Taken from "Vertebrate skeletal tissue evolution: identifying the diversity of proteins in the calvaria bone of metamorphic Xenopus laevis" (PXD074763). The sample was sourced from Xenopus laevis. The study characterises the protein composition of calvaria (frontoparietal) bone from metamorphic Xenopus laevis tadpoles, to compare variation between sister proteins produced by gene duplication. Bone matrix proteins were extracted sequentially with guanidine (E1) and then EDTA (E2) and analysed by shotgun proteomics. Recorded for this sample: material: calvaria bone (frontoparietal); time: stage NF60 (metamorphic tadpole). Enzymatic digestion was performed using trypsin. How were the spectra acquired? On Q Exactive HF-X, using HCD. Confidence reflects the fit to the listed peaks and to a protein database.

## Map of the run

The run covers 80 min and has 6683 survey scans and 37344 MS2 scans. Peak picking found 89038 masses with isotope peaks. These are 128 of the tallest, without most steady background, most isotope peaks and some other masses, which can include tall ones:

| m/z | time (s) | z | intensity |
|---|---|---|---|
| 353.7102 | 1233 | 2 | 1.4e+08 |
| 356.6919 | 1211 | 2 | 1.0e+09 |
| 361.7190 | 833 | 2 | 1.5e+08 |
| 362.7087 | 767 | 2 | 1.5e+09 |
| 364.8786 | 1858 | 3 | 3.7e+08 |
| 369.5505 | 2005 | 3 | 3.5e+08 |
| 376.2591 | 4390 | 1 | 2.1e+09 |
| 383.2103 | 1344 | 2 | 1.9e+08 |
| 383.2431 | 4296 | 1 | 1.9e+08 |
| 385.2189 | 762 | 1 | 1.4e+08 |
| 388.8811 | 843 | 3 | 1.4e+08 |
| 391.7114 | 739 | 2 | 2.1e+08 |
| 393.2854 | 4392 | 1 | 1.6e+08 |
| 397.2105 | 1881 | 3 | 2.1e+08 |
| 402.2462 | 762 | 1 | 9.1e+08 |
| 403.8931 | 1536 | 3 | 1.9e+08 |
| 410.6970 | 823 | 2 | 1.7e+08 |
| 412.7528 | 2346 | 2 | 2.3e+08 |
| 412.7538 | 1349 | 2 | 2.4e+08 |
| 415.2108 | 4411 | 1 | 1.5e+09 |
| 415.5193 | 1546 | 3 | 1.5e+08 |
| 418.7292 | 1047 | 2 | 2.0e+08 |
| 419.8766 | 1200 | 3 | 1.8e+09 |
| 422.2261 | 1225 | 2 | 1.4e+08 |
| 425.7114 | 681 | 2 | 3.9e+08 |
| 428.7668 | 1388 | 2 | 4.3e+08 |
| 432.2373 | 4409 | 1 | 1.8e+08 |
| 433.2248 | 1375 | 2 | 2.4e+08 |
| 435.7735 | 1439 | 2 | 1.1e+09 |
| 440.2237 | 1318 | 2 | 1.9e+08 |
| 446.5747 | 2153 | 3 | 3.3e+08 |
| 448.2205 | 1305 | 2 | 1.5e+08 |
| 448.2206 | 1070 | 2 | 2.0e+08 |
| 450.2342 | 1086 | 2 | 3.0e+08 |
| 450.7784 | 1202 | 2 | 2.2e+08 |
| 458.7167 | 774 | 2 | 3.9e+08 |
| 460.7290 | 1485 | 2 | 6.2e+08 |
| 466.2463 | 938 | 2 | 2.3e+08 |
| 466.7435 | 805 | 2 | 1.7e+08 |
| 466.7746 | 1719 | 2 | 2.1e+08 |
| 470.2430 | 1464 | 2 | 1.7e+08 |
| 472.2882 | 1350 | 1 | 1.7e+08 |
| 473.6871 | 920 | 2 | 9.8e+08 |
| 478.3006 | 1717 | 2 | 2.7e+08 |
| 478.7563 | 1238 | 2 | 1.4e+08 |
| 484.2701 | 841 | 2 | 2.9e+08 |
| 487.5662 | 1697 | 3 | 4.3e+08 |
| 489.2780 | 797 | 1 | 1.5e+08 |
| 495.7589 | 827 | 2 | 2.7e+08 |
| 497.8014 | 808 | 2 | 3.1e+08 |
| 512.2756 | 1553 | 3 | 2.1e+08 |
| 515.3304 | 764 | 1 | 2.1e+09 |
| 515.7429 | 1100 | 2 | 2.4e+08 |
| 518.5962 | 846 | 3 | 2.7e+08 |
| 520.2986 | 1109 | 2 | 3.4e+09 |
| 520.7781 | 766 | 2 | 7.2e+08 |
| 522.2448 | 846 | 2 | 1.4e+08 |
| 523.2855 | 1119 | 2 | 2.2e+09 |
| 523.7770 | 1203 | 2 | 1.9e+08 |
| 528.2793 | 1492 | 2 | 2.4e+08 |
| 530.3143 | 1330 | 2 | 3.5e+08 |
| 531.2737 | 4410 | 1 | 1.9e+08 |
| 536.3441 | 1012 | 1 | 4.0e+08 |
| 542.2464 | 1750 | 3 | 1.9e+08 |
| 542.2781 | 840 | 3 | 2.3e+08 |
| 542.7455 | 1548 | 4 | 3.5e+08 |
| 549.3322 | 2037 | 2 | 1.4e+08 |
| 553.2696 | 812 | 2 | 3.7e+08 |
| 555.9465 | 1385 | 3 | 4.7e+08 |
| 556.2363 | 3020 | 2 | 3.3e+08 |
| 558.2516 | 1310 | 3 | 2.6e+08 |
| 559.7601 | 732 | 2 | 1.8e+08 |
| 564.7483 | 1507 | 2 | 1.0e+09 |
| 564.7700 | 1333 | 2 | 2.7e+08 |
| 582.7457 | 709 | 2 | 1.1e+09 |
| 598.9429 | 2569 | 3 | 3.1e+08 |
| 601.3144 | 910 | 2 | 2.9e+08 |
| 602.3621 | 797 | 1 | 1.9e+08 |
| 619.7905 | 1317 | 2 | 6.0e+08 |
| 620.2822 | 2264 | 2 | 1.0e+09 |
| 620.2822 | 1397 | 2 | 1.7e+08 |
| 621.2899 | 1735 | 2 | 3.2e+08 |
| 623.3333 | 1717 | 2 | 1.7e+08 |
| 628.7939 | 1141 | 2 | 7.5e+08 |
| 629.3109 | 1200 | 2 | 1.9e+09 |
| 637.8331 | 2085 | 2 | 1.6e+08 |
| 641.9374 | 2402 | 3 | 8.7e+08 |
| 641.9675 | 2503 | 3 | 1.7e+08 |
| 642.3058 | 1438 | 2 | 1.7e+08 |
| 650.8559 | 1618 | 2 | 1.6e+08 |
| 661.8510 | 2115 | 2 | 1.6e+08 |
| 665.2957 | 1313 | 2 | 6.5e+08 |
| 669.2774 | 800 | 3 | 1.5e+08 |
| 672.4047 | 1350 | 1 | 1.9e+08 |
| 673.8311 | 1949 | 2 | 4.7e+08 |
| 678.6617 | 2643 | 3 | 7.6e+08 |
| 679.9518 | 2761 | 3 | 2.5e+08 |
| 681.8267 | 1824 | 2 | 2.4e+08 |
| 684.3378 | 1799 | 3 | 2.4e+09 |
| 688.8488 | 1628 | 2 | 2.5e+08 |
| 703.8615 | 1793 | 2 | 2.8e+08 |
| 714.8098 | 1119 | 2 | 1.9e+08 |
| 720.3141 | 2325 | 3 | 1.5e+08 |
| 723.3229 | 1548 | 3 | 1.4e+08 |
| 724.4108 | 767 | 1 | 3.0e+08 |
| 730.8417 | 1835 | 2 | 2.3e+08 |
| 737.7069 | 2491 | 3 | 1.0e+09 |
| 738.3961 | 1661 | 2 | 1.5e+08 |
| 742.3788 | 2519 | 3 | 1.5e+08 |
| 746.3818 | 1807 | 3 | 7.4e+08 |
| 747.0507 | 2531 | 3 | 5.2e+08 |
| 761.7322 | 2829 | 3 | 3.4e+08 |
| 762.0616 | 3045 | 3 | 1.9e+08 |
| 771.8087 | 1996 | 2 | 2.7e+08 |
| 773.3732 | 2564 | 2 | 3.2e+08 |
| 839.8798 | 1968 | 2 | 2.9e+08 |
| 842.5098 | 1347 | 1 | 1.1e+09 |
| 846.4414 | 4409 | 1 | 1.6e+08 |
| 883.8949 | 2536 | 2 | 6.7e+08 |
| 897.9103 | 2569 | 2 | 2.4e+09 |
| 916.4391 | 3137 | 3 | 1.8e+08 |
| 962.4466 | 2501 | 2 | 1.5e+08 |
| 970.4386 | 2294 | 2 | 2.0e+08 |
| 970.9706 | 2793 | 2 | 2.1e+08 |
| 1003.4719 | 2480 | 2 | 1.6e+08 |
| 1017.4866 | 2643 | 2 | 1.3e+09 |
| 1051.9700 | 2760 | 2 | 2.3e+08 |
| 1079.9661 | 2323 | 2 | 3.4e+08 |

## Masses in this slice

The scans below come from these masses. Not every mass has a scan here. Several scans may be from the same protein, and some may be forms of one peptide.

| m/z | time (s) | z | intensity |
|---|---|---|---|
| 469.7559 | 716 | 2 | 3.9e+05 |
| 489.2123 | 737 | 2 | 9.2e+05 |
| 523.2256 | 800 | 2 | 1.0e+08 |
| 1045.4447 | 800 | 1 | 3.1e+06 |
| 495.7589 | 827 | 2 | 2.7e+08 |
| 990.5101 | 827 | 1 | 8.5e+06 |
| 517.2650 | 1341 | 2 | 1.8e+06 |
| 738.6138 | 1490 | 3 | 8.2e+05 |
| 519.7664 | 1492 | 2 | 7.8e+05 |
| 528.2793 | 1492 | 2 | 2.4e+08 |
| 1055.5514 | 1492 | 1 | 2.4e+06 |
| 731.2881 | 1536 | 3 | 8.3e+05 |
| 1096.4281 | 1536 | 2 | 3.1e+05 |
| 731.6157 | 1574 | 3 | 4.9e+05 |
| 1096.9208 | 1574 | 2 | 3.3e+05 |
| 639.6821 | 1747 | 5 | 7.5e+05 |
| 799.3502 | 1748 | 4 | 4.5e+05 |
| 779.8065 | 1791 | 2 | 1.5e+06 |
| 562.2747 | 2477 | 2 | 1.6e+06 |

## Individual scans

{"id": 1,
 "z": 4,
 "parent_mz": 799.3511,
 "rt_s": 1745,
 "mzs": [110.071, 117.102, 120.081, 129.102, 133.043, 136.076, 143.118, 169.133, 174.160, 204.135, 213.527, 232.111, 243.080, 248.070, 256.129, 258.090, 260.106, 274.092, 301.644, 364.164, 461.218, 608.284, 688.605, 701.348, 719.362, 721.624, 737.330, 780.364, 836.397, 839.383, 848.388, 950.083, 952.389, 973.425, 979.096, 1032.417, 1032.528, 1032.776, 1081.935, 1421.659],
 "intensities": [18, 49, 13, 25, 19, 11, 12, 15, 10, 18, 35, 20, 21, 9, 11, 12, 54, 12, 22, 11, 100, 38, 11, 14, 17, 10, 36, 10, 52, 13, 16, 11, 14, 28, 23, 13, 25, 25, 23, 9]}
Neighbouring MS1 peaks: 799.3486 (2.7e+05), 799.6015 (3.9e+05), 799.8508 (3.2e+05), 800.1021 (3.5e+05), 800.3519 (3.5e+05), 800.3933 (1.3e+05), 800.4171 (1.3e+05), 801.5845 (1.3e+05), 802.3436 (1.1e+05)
Peptide call: VC[Carbamidomethyl]SC[Carbamidomethyl]ATGYKLDEDHHTC[Carbamidomethyl]QPVVEFPC[Carbamidomethyl]GK, probability 0.90
From: a variant or close relative of Vitamin K-dependent protein C (XELAEV_18029874mg, A0A974HI22)
Fragment matches: H immonium = 110.071, F immonium = 120.081, y1-H2O = 129.102, C(cam) immonium = 133.043, Y immonium = 136.076, y2 = 204.135, a2 = 232.111, int. C[Carbamidomethyl]S = 248.070, int. PC[Carbamidomethyl] = 258.090, b2 = 260.106, y3 = 364.164, y4 = 461.218, y5 = 608.284, b18+++ = 721.624, y6 = 737.330, y7 = 836.397, y21+++ = 839.383, y14++ = 848.388, y24+++ = 950.083, y25+++ = 979.096, y9 = 1032.528, b18++ = 1081.935, y12 = 1421.659

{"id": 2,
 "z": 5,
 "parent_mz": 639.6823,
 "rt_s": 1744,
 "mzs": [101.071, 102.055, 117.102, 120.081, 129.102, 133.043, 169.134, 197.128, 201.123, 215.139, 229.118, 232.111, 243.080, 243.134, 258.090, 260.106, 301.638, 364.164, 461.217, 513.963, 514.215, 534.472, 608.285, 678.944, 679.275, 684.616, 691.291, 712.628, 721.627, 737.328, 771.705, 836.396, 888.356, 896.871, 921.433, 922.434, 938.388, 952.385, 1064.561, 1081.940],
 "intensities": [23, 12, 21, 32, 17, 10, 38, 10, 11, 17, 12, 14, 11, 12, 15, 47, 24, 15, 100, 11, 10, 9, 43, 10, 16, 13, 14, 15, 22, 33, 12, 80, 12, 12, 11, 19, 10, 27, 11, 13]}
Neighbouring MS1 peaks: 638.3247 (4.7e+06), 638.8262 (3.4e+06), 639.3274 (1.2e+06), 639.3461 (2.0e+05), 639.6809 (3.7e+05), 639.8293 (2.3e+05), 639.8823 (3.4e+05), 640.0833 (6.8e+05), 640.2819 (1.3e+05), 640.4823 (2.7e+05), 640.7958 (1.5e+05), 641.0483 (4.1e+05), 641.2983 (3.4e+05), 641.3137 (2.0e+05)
Same neutral mass as scan 1, at another charge and at about the same time. Shared peaks include that scan's b2, b18++, b18+++, y3, y4, y5, y6 and y7.
Peptide call: VC[Carbamidomethyl]SC[Carbamidomethyl]ATGYKLDEDHHTC[Carbamidomethyl]QPVVEFPC[Carbamidomethyl]GK, probability 0.90
From: a variant or close relative of Vitamin K-dependent protein C (XELAEV_18029874mg, A0A974HI22)
Fragment matches: Q immonium = 101.071, E immonium = 102.055, F immonium = 120.081, y1-H2O = 129.102, C(cam) immonium = 133.043, int. PV-CO = 169.134, int. PV = 197.128, int. LD-CO = 201.123, int. LD = 229.118, a2 = 232.111, int. PC[Carbamidomethyl] = 258.090, b2 = 260.106, y3 = 364.164, y4 = 461.217, b9++ = 514.215, y5 = 608.285, b17+++ = 678.944, b17+++ iso1 = 679.275, b18+++ = 721.627, y6 = 737.328, y7 = 836.396, b18++ = 1081.940

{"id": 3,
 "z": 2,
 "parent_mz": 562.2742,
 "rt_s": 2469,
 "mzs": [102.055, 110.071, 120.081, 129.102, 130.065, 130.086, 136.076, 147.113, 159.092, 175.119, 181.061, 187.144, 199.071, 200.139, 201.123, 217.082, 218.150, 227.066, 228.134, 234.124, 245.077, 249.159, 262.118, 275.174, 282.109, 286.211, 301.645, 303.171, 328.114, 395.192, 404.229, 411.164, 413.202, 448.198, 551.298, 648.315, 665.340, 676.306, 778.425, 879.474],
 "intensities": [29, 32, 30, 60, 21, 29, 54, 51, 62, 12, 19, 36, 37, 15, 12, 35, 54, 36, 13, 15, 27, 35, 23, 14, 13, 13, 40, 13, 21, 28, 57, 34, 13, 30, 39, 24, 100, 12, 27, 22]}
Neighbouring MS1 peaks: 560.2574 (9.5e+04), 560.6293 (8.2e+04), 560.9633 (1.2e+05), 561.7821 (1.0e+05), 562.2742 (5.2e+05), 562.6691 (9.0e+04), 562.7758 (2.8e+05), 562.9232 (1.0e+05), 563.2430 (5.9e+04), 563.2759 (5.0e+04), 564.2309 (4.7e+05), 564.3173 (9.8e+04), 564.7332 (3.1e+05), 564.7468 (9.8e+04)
Peptide call: EDTLNFWAK, probability 0.99
From: Vitamin K-dependent protein C (XELAEV_18029874mg, A0A974HI22)
Fragment matches: a1 = 102.055, F immonium = 120.081, y1-H2O = 129.102, y1-NH3 = 130.086, y1 = 147.113, W immonium = 159.092, y2-H2O = 200.139, y2-NH3 = 201.123, a2 = 217.082, y2 = 218.150, b2-H2O = 227.066, int. LN = 228.134, int. NF-CO = 234.124, b2 = 245.077, int. NF = 262.118, b3-H2O = 328.114, y3 = 404.229, int. NFW = 448.198, y4 = 551.298, y5-NH3 = 648.315, y5 = 665.340, y6 = 778.425, y7 = 879.474

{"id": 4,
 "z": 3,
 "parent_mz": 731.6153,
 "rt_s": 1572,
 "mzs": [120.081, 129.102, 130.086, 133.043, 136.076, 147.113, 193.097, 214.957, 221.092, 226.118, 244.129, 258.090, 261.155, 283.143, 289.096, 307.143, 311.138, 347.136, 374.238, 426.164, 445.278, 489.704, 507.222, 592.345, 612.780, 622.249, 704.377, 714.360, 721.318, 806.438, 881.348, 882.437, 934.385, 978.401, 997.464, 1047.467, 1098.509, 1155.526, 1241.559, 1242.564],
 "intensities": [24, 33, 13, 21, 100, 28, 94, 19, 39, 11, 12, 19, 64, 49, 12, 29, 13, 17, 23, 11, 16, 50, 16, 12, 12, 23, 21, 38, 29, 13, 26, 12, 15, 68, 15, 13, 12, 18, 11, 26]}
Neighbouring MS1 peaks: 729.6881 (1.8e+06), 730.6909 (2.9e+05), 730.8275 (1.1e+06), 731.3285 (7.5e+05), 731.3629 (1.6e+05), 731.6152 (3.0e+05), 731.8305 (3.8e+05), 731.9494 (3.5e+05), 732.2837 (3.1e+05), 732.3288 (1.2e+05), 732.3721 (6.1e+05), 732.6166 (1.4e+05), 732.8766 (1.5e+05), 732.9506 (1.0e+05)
Peptide call: YFDGDQC[Carbamidomethyl]QSNPC[Carbamidomethyl]VN[Deamidated]AEC[Carbamidomethyl]K, probability 0.99
From: Vitamin K-dependent protein C (XELAEV_18029874mg, A0A974HI22)
Fragment matches: F immonium = 120.081, y1-H2O = 129.102, y1-NH3 = 130.086, C(cam) immonium = 133.043, Y immonium = 136.076, y1 = 147.113, int. PC[Carbamidomethyl] = 258.090, a2 = 283.143, int. QC[Carbamidomethyl] = 289.096, y2 = 307.143, b2 = 311.138, b3 = 426.164, y8++ = 489.704, y4 = 507.222, y5 = 622.249, y6 = 721.318, y7 = 881.348, y8 = 978.401

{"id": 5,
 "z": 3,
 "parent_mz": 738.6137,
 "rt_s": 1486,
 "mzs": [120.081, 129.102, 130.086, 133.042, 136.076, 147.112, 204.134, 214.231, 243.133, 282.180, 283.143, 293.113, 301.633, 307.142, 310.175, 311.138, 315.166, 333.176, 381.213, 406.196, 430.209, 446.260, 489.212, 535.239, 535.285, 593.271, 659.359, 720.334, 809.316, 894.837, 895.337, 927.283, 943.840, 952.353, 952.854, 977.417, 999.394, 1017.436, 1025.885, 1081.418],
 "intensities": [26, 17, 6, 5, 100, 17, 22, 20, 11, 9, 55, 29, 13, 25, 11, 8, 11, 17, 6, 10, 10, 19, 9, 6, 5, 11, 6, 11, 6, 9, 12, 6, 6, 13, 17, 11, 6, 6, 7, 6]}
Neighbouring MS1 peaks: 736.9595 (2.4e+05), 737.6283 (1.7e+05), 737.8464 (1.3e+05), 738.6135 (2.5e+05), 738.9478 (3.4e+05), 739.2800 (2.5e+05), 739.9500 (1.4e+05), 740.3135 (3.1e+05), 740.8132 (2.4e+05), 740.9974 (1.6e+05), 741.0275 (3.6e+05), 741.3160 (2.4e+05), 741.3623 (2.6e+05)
Peptide call: YFDGDQC[Carbamidomethyl]QSNPC[Carbamidomethyl]VNAEC[Carbamidomethyl]K, carrying a sodium ion in place of a proton (+21.982 Da) at an undetermined site, probability 0.40; something else, probability 0.60
From: Vitamin K-dependent protein C (XELAEV_18029874mg, A0A974HI22), if the peptide is right
Fragment matches: F immonium = 120.081, y1-H2O = 129.102, y1-NH3 = 130.086, C(cam) immonium = 133.042, Y immonium = 136.076, y1 = 147.112, a2 = 283.143, y2 = 307.142, b2 = 311.138, y8++ = 489.212, y6 = 720.334, y15++ = 894.837, y15++ iso1 = 895.337, y16-NH3++ = 943.840, y16++ = 952.353, y16++ iso1 = 952.854, y8 = 977.417, y17++ = 1025.885

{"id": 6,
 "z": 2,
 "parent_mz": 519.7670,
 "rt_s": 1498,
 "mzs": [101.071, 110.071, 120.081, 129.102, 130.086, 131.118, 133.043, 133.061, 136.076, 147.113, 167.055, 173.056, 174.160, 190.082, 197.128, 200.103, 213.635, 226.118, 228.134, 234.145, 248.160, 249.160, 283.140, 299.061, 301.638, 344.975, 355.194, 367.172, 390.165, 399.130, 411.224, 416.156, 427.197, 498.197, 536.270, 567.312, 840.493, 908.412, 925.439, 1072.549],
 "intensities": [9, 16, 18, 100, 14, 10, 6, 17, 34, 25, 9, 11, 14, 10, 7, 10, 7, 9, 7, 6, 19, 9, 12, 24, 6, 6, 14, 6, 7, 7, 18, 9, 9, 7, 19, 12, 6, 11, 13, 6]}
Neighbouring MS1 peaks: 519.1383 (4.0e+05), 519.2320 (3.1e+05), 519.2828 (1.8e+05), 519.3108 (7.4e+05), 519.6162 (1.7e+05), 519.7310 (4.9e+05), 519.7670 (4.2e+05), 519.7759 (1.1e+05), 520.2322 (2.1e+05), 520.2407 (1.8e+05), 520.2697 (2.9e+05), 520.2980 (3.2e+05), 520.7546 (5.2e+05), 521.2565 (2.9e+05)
Peptide call: INN[Ammonia-loss]FGVYTK, probability 0.70; something else, probability 0.30
From: a variant or close relative of Vitamin K-dependent protein C (XELAEV_18029874mg, A0A974HI22), if the peptide is right
Fragment matches: F immonium = 120.081, y1-H2O = 129.102, y1-NH3 = 130.086, Y immonium = 136.076, y1 = 147.113, b2 = 228.134, y2 = 248.160, y3 = 411.224, int. NN[Ammonia-loss]FG = 416.156, y5 = 567.312, y8-NH3 = 908.412, y8 = 925.439

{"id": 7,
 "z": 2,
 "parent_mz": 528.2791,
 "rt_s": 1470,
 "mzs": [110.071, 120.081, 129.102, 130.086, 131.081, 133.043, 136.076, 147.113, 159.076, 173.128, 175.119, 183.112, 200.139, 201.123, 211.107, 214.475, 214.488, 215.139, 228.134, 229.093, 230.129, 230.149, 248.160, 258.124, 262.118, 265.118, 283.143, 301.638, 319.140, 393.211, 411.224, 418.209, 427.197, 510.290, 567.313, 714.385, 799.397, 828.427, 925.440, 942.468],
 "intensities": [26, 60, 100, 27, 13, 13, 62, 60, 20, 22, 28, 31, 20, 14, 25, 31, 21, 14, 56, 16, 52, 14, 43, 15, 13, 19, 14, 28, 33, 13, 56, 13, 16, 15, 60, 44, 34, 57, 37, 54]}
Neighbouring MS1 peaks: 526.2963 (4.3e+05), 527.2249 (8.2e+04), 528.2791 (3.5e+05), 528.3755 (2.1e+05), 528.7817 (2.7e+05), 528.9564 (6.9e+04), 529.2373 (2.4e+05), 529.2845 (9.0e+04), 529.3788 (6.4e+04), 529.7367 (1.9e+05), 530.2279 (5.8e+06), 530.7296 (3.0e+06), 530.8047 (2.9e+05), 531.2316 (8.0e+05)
Peptide call: INNFGVYTK, probability 0.99
From: a variant or close relative of Vitamin K-dependent protein C (XELAEV_18029874mg, A0A974HI22)
Fragment matches: F immonium = 120.081, y1-H2O = 129.102, y1-NH3 = 130.086, Y immonium = 136.076, y1 = 147.113, a2 = 200.139, b2-NH3 = 211.107, b2 = 228.134, int. NN = 229.093, y2-H2O = 230.149, y2 = 248.160, int. NF = 262.118, int. YT = 265.118, int. NFG = 319.140, y3-H2O = 393.211, y3 = 411.224, int. NFGV = 418.209, y4 = 510.290, y5 = 567.313, y6 = 714.385, y7 = 828.427, y8-NH3 = 925.440, y8 = 942.468

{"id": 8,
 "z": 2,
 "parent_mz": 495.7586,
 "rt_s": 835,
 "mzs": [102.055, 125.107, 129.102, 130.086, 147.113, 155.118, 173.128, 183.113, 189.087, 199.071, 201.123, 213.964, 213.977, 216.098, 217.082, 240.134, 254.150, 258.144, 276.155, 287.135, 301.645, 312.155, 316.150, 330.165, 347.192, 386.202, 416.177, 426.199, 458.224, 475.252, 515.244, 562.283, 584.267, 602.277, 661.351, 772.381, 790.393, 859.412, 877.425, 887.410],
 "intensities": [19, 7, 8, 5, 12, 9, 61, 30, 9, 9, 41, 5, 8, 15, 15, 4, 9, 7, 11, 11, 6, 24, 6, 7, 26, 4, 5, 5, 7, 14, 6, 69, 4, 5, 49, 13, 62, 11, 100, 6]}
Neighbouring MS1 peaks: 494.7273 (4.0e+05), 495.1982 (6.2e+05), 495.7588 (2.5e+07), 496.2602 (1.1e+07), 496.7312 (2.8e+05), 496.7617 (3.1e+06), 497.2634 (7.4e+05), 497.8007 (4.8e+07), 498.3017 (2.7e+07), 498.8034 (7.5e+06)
Peptide call: LSEVSQAEK, probability 0.99
From: a variant or close relative of Vitamin K-dependent protein C (XELAEV_18029874mg, A0A974HI22)
Fragment matches: E immonium = 102.055, y1-H2O = 129.102, y1-NH3 = 130.086, y1 = 147.113, a2 = 173.128, b2-H2O = 183.113, int. SE-CO = 189.087, int. SE-H2O = 199.071, b2 = 201.123, int. SQ = 216.098, int. SE = 217.082, y2-H2O = 258.144, y2 = 276.155, int. SQA = 287.135, b3-H2O = 312.155, int. SEV = 316.150, b3 = 330.165, y3 = 347.192, int. VSQA = 386.202, int. SQAE = 416.177, y4-NH3 = 458.224, y4 = 475.252, y5 = 562.283, y6 = 661.351, y7-H2O = 772.381, y7 = 790.393, y8-H2O = 859.412, y8 = 877.425

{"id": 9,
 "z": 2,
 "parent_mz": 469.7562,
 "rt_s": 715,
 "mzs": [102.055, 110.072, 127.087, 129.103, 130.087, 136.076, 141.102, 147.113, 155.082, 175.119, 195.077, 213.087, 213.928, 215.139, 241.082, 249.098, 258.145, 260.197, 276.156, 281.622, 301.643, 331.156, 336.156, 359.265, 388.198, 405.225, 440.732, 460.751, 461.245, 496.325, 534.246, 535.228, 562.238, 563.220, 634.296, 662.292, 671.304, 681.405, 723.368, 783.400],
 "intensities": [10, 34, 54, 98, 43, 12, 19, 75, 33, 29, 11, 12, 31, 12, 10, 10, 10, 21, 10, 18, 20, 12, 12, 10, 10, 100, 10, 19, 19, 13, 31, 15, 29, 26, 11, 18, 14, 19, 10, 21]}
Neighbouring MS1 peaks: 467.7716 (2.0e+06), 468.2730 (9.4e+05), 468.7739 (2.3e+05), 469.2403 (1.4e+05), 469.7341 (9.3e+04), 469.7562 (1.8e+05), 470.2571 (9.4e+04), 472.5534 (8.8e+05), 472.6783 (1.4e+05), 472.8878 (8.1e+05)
Peptide call: QEANHVLK, probability 0.95
From: Vitamin K-dependent protein C (XELAEV_18029874mg, A0A974HI22)
Fragment matches: E immonium = 102.055, H immonium = 110.072, y1-H2O = 129.103, y1-NH3 = 130.087, y1 = 147.113, b2-NH3 = 241.082, y2 = 260.197, b5-H2O++ = 281.622, b6-H2O++ = 331.156, y3 = 359.265, p-H2O++ = 460.751, p-NH3++ = 461.245, y4 = 496.325, b5-H2O = 562.238, b5-NH3 = 563.220, b6-NH3 = 662.292, y6 = 681.405

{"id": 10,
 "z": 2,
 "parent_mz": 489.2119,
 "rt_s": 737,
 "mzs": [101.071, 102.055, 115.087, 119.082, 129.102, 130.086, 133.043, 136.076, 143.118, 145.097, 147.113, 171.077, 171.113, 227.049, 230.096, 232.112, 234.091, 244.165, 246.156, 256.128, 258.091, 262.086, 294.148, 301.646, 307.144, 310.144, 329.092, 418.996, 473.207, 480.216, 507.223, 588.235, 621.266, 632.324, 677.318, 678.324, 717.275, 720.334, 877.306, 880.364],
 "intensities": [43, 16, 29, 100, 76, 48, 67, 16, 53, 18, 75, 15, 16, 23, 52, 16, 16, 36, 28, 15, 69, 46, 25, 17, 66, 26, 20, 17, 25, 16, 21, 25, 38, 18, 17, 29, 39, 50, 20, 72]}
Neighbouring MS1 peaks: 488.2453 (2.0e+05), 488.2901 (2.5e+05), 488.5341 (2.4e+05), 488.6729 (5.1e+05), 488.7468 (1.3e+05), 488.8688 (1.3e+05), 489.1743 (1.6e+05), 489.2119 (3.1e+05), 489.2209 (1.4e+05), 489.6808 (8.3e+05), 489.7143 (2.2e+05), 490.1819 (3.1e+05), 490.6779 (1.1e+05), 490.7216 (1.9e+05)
Relative to scan 4, this peptide measures about 1215.41 Da lighter. The peaks in common include scan 4's y1, y2 and y4.
Peptide call: PC[Carbamidomethyl]VNAEC[Carbamidomethyl]K, probability 0.99
From: Vitamin K-dependent protein C (XELAEV_18029874mg, A0A974HI22)
Fragment matches: E immonium = 102.055, y1-H2O = 129.102, y1-NH3 = 130.086, C(cam) immonium = 133.043, y1 = 147.113, a2 = 230.096, b2 = 258.091, y2 = 307.144, y4 = 507.223, y5 = 621.266, y6 = 720.334, y7 = 880.364

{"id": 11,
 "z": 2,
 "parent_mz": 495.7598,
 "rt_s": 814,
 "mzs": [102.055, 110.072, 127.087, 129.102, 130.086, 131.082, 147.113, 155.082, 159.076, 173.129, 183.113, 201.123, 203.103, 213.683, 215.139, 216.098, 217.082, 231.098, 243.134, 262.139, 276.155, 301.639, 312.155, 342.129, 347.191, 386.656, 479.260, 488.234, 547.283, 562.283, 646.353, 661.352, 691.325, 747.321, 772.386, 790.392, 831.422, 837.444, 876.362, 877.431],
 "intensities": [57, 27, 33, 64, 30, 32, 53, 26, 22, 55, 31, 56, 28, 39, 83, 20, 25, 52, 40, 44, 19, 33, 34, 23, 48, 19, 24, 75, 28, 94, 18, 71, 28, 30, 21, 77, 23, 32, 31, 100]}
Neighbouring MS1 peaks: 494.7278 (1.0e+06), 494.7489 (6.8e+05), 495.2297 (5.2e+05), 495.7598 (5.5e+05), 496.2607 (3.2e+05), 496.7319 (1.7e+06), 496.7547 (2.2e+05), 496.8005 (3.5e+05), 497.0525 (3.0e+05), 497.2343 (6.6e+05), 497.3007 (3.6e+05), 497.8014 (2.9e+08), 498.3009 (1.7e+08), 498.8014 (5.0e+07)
The same precursor as scan 8 and at about the same time. The peaks in common include scan 8's b2, y1, y2, y3, y5, y6, y7 and y8.
Peptide call: LSEVSQAEK, probability 0.99
From: a variant or close relative of Vitamin K-dependent protein C (XELAEV_18029874mg, A0A974HI22)
Fragment matches: E immonium = 102.055, y1-H2O = 129.102, y1-NH3 = 130.086, y1 = 147.113, a2 = 173.129, b2-H2O = 183.113, b2 = 201.123, int. SQ = 216.098, int. SE = 217.082, y2 = 276.155, b3-H2O = 312.155, y3 = 347.191, y5 = 562.283, y6 = 661.352, y7-H2O = 772.386, y7 = 790.392, y8 = 877.431

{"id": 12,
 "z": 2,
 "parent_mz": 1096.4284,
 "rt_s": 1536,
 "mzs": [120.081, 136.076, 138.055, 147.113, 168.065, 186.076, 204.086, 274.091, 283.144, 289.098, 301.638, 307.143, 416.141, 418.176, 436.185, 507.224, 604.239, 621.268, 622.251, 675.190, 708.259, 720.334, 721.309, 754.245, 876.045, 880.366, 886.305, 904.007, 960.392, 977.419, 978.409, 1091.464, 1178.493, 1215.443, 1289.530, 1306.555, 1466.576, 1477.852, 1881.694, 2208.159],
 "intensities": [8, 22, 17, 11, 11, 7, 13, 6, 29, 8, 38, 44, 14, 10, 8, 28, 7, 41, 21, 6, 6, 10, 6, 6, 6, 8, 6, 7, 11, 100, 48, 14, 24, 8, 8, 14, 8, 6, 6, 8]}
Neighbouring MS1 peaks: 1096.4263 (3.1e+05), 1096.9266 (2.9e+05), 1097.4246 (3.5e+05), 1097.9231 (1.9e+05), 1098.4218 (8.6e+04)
Compared with scan 4, the neutral mass is about 0.98 Da lighter. The peaks in common include scan 4's y1, y2 and y4. Shifted by that mass: scan 4's y5 to 621.268, y6 to 720.334, y7 to 880.366, y8 to 977.419.
Peptide call: YFDGDQC[Carbamidomethyl]QSNPC[Carbamidomethyl]VNAEC[Carbamidomethyl]K, probability 0.99
From: Vitamin K-dependent protein C (XELAEV_18029874mg, A0A974HI22)
Fragment matches: F immonium = 120.081, Y immonium = 136.076, y1 = 147.113, a2 = 283.144, int. QC[Carbamidomethyl] = 289.098, y2 = 307.143, int. DGDQ = 416.141, y3-H2O = 418.176, y3 = 436.185, y4 = 507.224, y5-NH3 = 604.239, y5 = 621.268, b6-H2O = 708.259, y6 = 720.334, y7 = 880.366, b7 = 886.305, y8-NH3 = 960.392, y8 = 977.419, y9 = 1091.464, y10 = 1178.493, b10 = 1215.443, y11-NH3 = 1289.530, y11 = 1306.555, y12 = 1466.576

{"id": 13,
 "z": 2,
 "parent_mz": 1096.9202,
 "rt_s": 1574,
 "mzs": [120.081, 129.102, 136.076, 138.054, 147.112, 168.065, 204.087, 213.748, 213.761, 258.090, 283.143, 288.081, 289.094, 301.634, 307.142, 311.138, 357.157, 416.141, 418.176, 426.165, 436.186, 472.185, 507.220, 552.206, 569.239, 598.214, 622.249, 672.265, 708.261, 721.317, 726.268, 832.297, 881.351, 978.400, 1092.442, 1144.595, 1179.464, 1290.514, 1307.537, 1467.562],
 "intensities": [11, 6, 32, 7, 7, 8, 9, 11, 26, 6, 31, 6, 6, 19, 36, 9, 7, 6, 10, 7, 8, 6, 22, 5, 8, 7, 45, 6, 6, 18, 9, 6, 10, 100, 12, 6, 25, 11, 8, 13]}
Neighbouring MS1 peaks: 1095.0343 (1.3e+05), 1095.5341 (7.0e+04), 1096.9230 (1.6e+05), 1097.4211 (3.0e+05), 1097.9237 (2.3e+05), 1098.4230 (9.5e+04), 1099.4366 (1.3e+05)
Same neutral mass as scan 4, in a different charge state and at about the same time. Recurring here: that scan's b3, y1, y2, y4, y5, y6, y7 and y8.
Peptide call: YFDGDQC[Carbamidomethyl]QSNPC[Carbamidomethyl]VN[Deamidated]AEC[Carbamidomethyl]K, probability 0.99
From: Vitamin K-dependent protein C (XELAEV_18029874mg, A0A974HI22)
Fragment matches: F immonium = 120.081, y1-H2O = 129.102, Y immonium = 136.076, y1 = 147.112, int. PC[Carbamidomethyl] = 258.090, a2 = 283.143, int. DGD = 288.081, int. QC[Carbamidomethyl] = 289.094, y2 = 307.142, b2 = 311.138, int. PC[Carbamidomethyl]V = 357.157, int. DGDQ = 416.141, y3-H2O = 418.176, b3 = 426.165, y3 = 436.186, int. PC[Carbamidomethyl]VN[Deamidated] = 472.185, y4 = 507.220, b5 = 598.214, y5 = 622.249, int. PC[Carbamidomethyl]VN[Deamidated]AE = 672.265, b6-H2O = 708.261, y6 = 721.317, b6 = 726.268, y7 = 881.351, y8 = 978.400, y9 = 1092.442, y10 = 1179.464, y11-NH3 = 1290.514, y11 = 1307.537, y12 = 1467.562

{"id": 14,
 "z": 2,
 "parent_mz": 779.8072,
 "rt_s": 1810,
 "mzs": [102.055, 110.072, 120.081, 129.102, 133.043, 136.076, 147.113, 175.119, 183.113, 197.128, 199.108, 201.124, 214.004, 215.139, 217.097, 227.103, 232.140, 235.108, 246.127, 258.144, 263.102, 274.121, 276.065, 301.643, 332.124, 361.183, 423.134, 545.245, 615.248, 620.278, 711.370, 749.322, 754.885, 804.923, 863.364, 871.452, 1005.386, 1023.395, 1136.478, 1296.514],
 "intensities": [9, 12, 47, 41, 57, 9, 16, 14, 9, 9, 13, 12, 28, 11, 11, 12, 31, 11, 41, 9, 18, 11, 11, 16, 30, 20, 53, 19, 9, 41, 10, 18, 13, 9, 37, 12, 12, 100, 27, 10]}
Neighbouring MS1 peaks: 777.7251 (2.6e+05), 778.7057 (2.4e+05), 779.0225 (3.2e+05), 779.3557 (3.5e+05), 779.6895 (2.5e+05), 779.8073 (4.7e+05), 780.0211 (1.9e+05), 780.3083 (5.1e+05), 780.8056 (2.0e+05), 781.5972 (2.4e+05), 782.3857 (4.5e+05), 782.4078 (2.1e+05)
Peptide call: FDC[Carbamidomethyl]IC[Carbamidomethyl]NEGW[Oxidation]EGR, probability 0.75; something else, probability 0.25
From: Vitamin K-dependent protein C (XELAEV_18029874mg, A0A974HI22), if the peptide is right
Fragment matches: E immonium = 102.055, F immonium = 120.081, C(cam) immonium = 133.043, y1 = 175.119, y2 = 232.140, a2 = 235.108, int. C[Carbamidomethyl]I-CO = 246.127, b2 = 263.102, int. C[Carbamidomethyl]I = 274.121, int. DC[Carbamidomethyl] = 276.065, int. W[Oxidation]E = 332.124, y3 = 361.183, b3 = 423.134, y4-H2O = 545.245, y5 = 620.278, y6 = 749.322, y7 = 863.364, y8-H2O = 1005.386, y8 = 1023.395, y9 = 1136.478, y10 = 1296.514

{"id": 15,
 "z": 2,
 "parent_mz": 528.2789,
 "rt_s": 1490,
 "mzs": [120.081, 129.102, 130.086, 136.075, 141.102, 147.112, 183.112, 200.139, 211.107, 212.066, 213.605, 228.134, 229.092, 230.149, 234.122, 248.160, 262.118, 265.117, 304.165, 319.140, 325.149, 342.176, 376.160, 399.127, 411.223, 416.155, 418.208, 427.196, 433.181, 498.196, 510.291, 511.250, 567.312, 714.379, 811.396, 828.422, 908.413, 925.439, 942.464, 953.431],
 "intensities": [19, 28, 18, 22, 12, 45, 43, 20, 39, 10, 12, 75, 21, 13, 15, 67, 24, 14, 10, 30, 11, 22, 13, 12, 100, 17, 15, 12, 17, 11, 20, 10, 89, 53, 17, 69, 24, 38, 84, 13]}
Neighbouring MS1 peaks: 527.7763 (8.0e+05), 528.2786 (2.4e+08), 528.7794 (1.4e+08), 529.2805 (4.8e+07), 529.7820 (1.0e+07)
Same precursor as scan 7 and at about the same time. The peaks in common include that scan's y1, y2, y3, y4, y5, y6, y7 and y8.
Peptide call: INNFGVYTK, probability 0.99
From: a variant or close relative of Vitamin K-dependent protein C (XELAEV_18029874mg, A0A974HI22)
Fragment matches: F immonium = 120.081, y1-H2O = 129.102, y1-NH3 = 130.086, Y immonium = 136.075, y1 = 147.112, a2 = 200.139, b2-NH3 = 211.107, b2 = 228.134, int. NN = 229.092, y2-H2O = 230.149, int. NF-CO = 234.122, y2 = 248.160, int. NF = 262.118, int. YT = 265.117, int. FGV = 304.165, int. NFG = 319.140, b3-NH3 = 325.149, b3 = 342.176, int. NNF = 376.160, y3 = 411.223, int. NFGV = 418.208, int. NNFG = 433.181, y4 = 510.291, y5 = 567.312, y6 = 714.379, y7-NH3 = 811.396, y7 = 828.422, y8-NH3 = 925.439, y8 = 942.464

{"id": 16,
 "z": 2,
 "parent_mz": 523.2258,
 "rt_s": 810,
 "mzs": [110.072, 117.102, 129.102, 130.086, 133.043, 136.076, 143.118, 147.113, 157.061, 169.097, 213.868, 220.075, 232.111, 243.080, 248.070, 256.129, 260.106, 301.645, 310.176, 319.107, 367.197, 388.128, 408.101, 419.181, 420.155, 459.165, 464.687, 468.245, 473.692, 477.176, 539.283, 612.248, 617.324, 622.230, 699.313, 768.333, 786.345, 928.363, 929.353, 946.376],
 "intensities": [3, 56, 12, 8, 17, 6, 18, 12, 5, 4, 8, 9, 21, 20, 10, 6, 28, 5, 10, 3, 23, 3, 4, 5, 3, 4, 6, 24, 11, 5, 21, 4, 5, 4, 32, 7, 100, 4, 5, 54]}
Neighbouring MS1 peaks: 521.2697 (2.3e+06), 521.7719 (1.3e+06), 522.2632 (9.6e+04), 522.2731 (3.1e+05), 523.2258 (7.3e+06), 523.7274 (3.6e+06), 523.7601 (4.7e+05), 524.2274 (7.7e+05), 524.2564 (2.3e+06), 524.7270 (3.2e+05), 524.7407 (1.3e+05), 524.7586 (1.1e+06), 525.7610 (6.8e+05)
Peptide call: VC[Carbamidomethyl]SC[Carbamidomethyl]ATGYK, probability 0.99
From: a variant or close relative of Vitamin K-dependent protein C (XELAEV_18029874mg, A0A974HI22)
Fragment matches: y1-H2O = 129.102, y1-NH3 = 130.086, C(cam) immonium = 133.043, Y immonium = 136.076, y1 = 147.113, int. C[Carbamidomethyl]S-CO = 220.075, a2 = 232.111, int. C[Carbamidomethyl]S = 248.070, b2 = 260.106, y2 = 310.176, int. SC[Carbamidomethyl]A = 319.107, y3 = 367.197, int. C[Carbamidomethyl]SC[Carbamidomethyl] = 408.101, int. SC[Carbamidomethyl]AT = 420.155, y8-H2O++ = 464.687, y4 = 468.245, y8++ = 473.692, y5 = 539.283, y6 = 699.313, y7-H2O = 768.333, y7 = 786.345, y8-H2O = 928.363, y8-NH3 = 929.353, y8 = 946.376

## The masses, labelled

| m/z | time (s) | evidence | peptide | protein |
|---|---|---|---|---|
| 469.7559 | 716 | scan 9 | QEANHVLK | Vitamin K-dependent protein C (A0A974HI22) |
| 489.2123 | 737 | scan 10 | PC[Carbamidomethyl]VNAEC[Carbamidomethyl]K | Vitamin K-dependent protein C (A0A974HI22) |
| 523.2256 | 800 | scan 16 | VC[Carbamidomethyl]SC[Carbamidomethyl]ATGYK | a variant or close relative of Vitamin K-dependent protein C (A0A974HI22) |
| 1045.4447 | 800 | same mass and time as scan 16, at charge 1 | VC[Carbamidomethyl]SC[Carbamidomethyl]ATGYK | a variant or close relative of Vitamin K-dependent protein C (A0A974HI22) |
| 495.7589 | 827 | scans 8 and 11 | LSEVSQAEK | a variant or close relative of Vitamin K-dependent protein C (A0A974HI22) |
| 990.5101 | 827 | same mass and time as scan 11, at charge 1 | LSEVSQAEK | a variant or close relative of Vitamin K-dependent protein C (A0A974HI22) |
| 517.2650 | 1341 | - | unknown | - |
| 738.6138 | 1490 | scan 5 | YFDGDQC[Carbamidomethyl]QSNPC[Carbamidomethyl]VNAEC[Carbamidomethyl]K plus a sodium ion in place of a proton (+21.982 Da), site not determined (only a guess) | Vitamin K-dependent protein C (A0A974HI22), if the peptide is right |
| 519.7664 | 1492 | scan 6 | INN[Ammonia-loss]FGVYTK (uncertain) | a variant or close relative of Vitamin K-dependent protein C (A0A974HI22), if the peptide is right |
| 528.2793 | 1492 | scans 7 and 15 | INNFGVYTK | a variant or close relative of Vitamin K-dependent protein C (A0A974HI22) |
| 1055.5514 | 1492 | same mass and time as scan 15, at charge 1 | INNFGVYTK | a variant or close relative of Vitamin K-dependent protein C (A0A974HI22) |
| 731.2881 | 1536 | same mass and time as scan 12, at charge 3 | YFDGDQC[Carbamidomethyl]QSNPC[Carbamidomethyl]VNAEC[Carbamidomethyl]K | Vitamin K-dependent protein C (A0A974HI22) |
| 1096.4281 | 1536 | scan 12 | YFDGDQC[Carbamidomethyl]QSNPC[Carbamidomethyl]VNAEC[Carbamidomethyl]K | Vitamin K-dependent protein C (A0A974HI22) |
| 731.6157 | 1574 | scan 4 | YFDGDQC[Carbamidomethyl]QSNPC[Carbamidomethyl]VN[Deamidated]AEC[Carbamidomethyl]K | Vitamin K-dependent protein C (A0A974HI22) |
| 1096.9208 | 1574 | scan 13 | YFDGDQC[Carbamidomethyl]QSNPC[Carbamidomethyl]VN[Deamidated]AEC[Carbamidomethyl]K | Vitamin K-dependent protein C (A0A974HI22) |
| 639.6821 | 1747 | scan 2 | VC[Carbamidomethyl]SC[Carbamidomethyl]ATGYKLDEDHHTC[Carbamidomethyl]QPVVEFPC[Carbamidomethyl]GK | a variant or close relative of Vitamin K-dependent protein C (A0A974HI22) |
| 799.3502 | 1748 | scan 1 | VC[Carbamidomethyl]SC[Carbamidomethyl]ATGYKLDEDHHTC[Carbamidomethyl]QPVVEFPC[Carbamidomethyl]GK | a variant or close relative of Vitamin K-dependent protein C (A0A974HI22) |
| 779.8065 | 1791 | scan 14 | FDC[Carbamidomethyl]IC[Carbamidomethyl]NEGW[Oxidation]EGR (uncertain) | Vitamin K-dependent protein C (A0A974HI22), if the peptide is right |
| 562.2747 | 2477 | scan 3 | EDTLNFWAK | Vitamin K-dependent protein C (A0A974HI22) |

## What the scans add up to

- Scans 1, 2, 3, 4, 7, 8, 9, 10, 11, 12, 13, 15 and 16: 8 peptides of Vitamin K-dependent protein C (XELAEV_18029874mg, A0A974HI22) or of its close relatives. Scans 5, 6 and 14 may belong here too.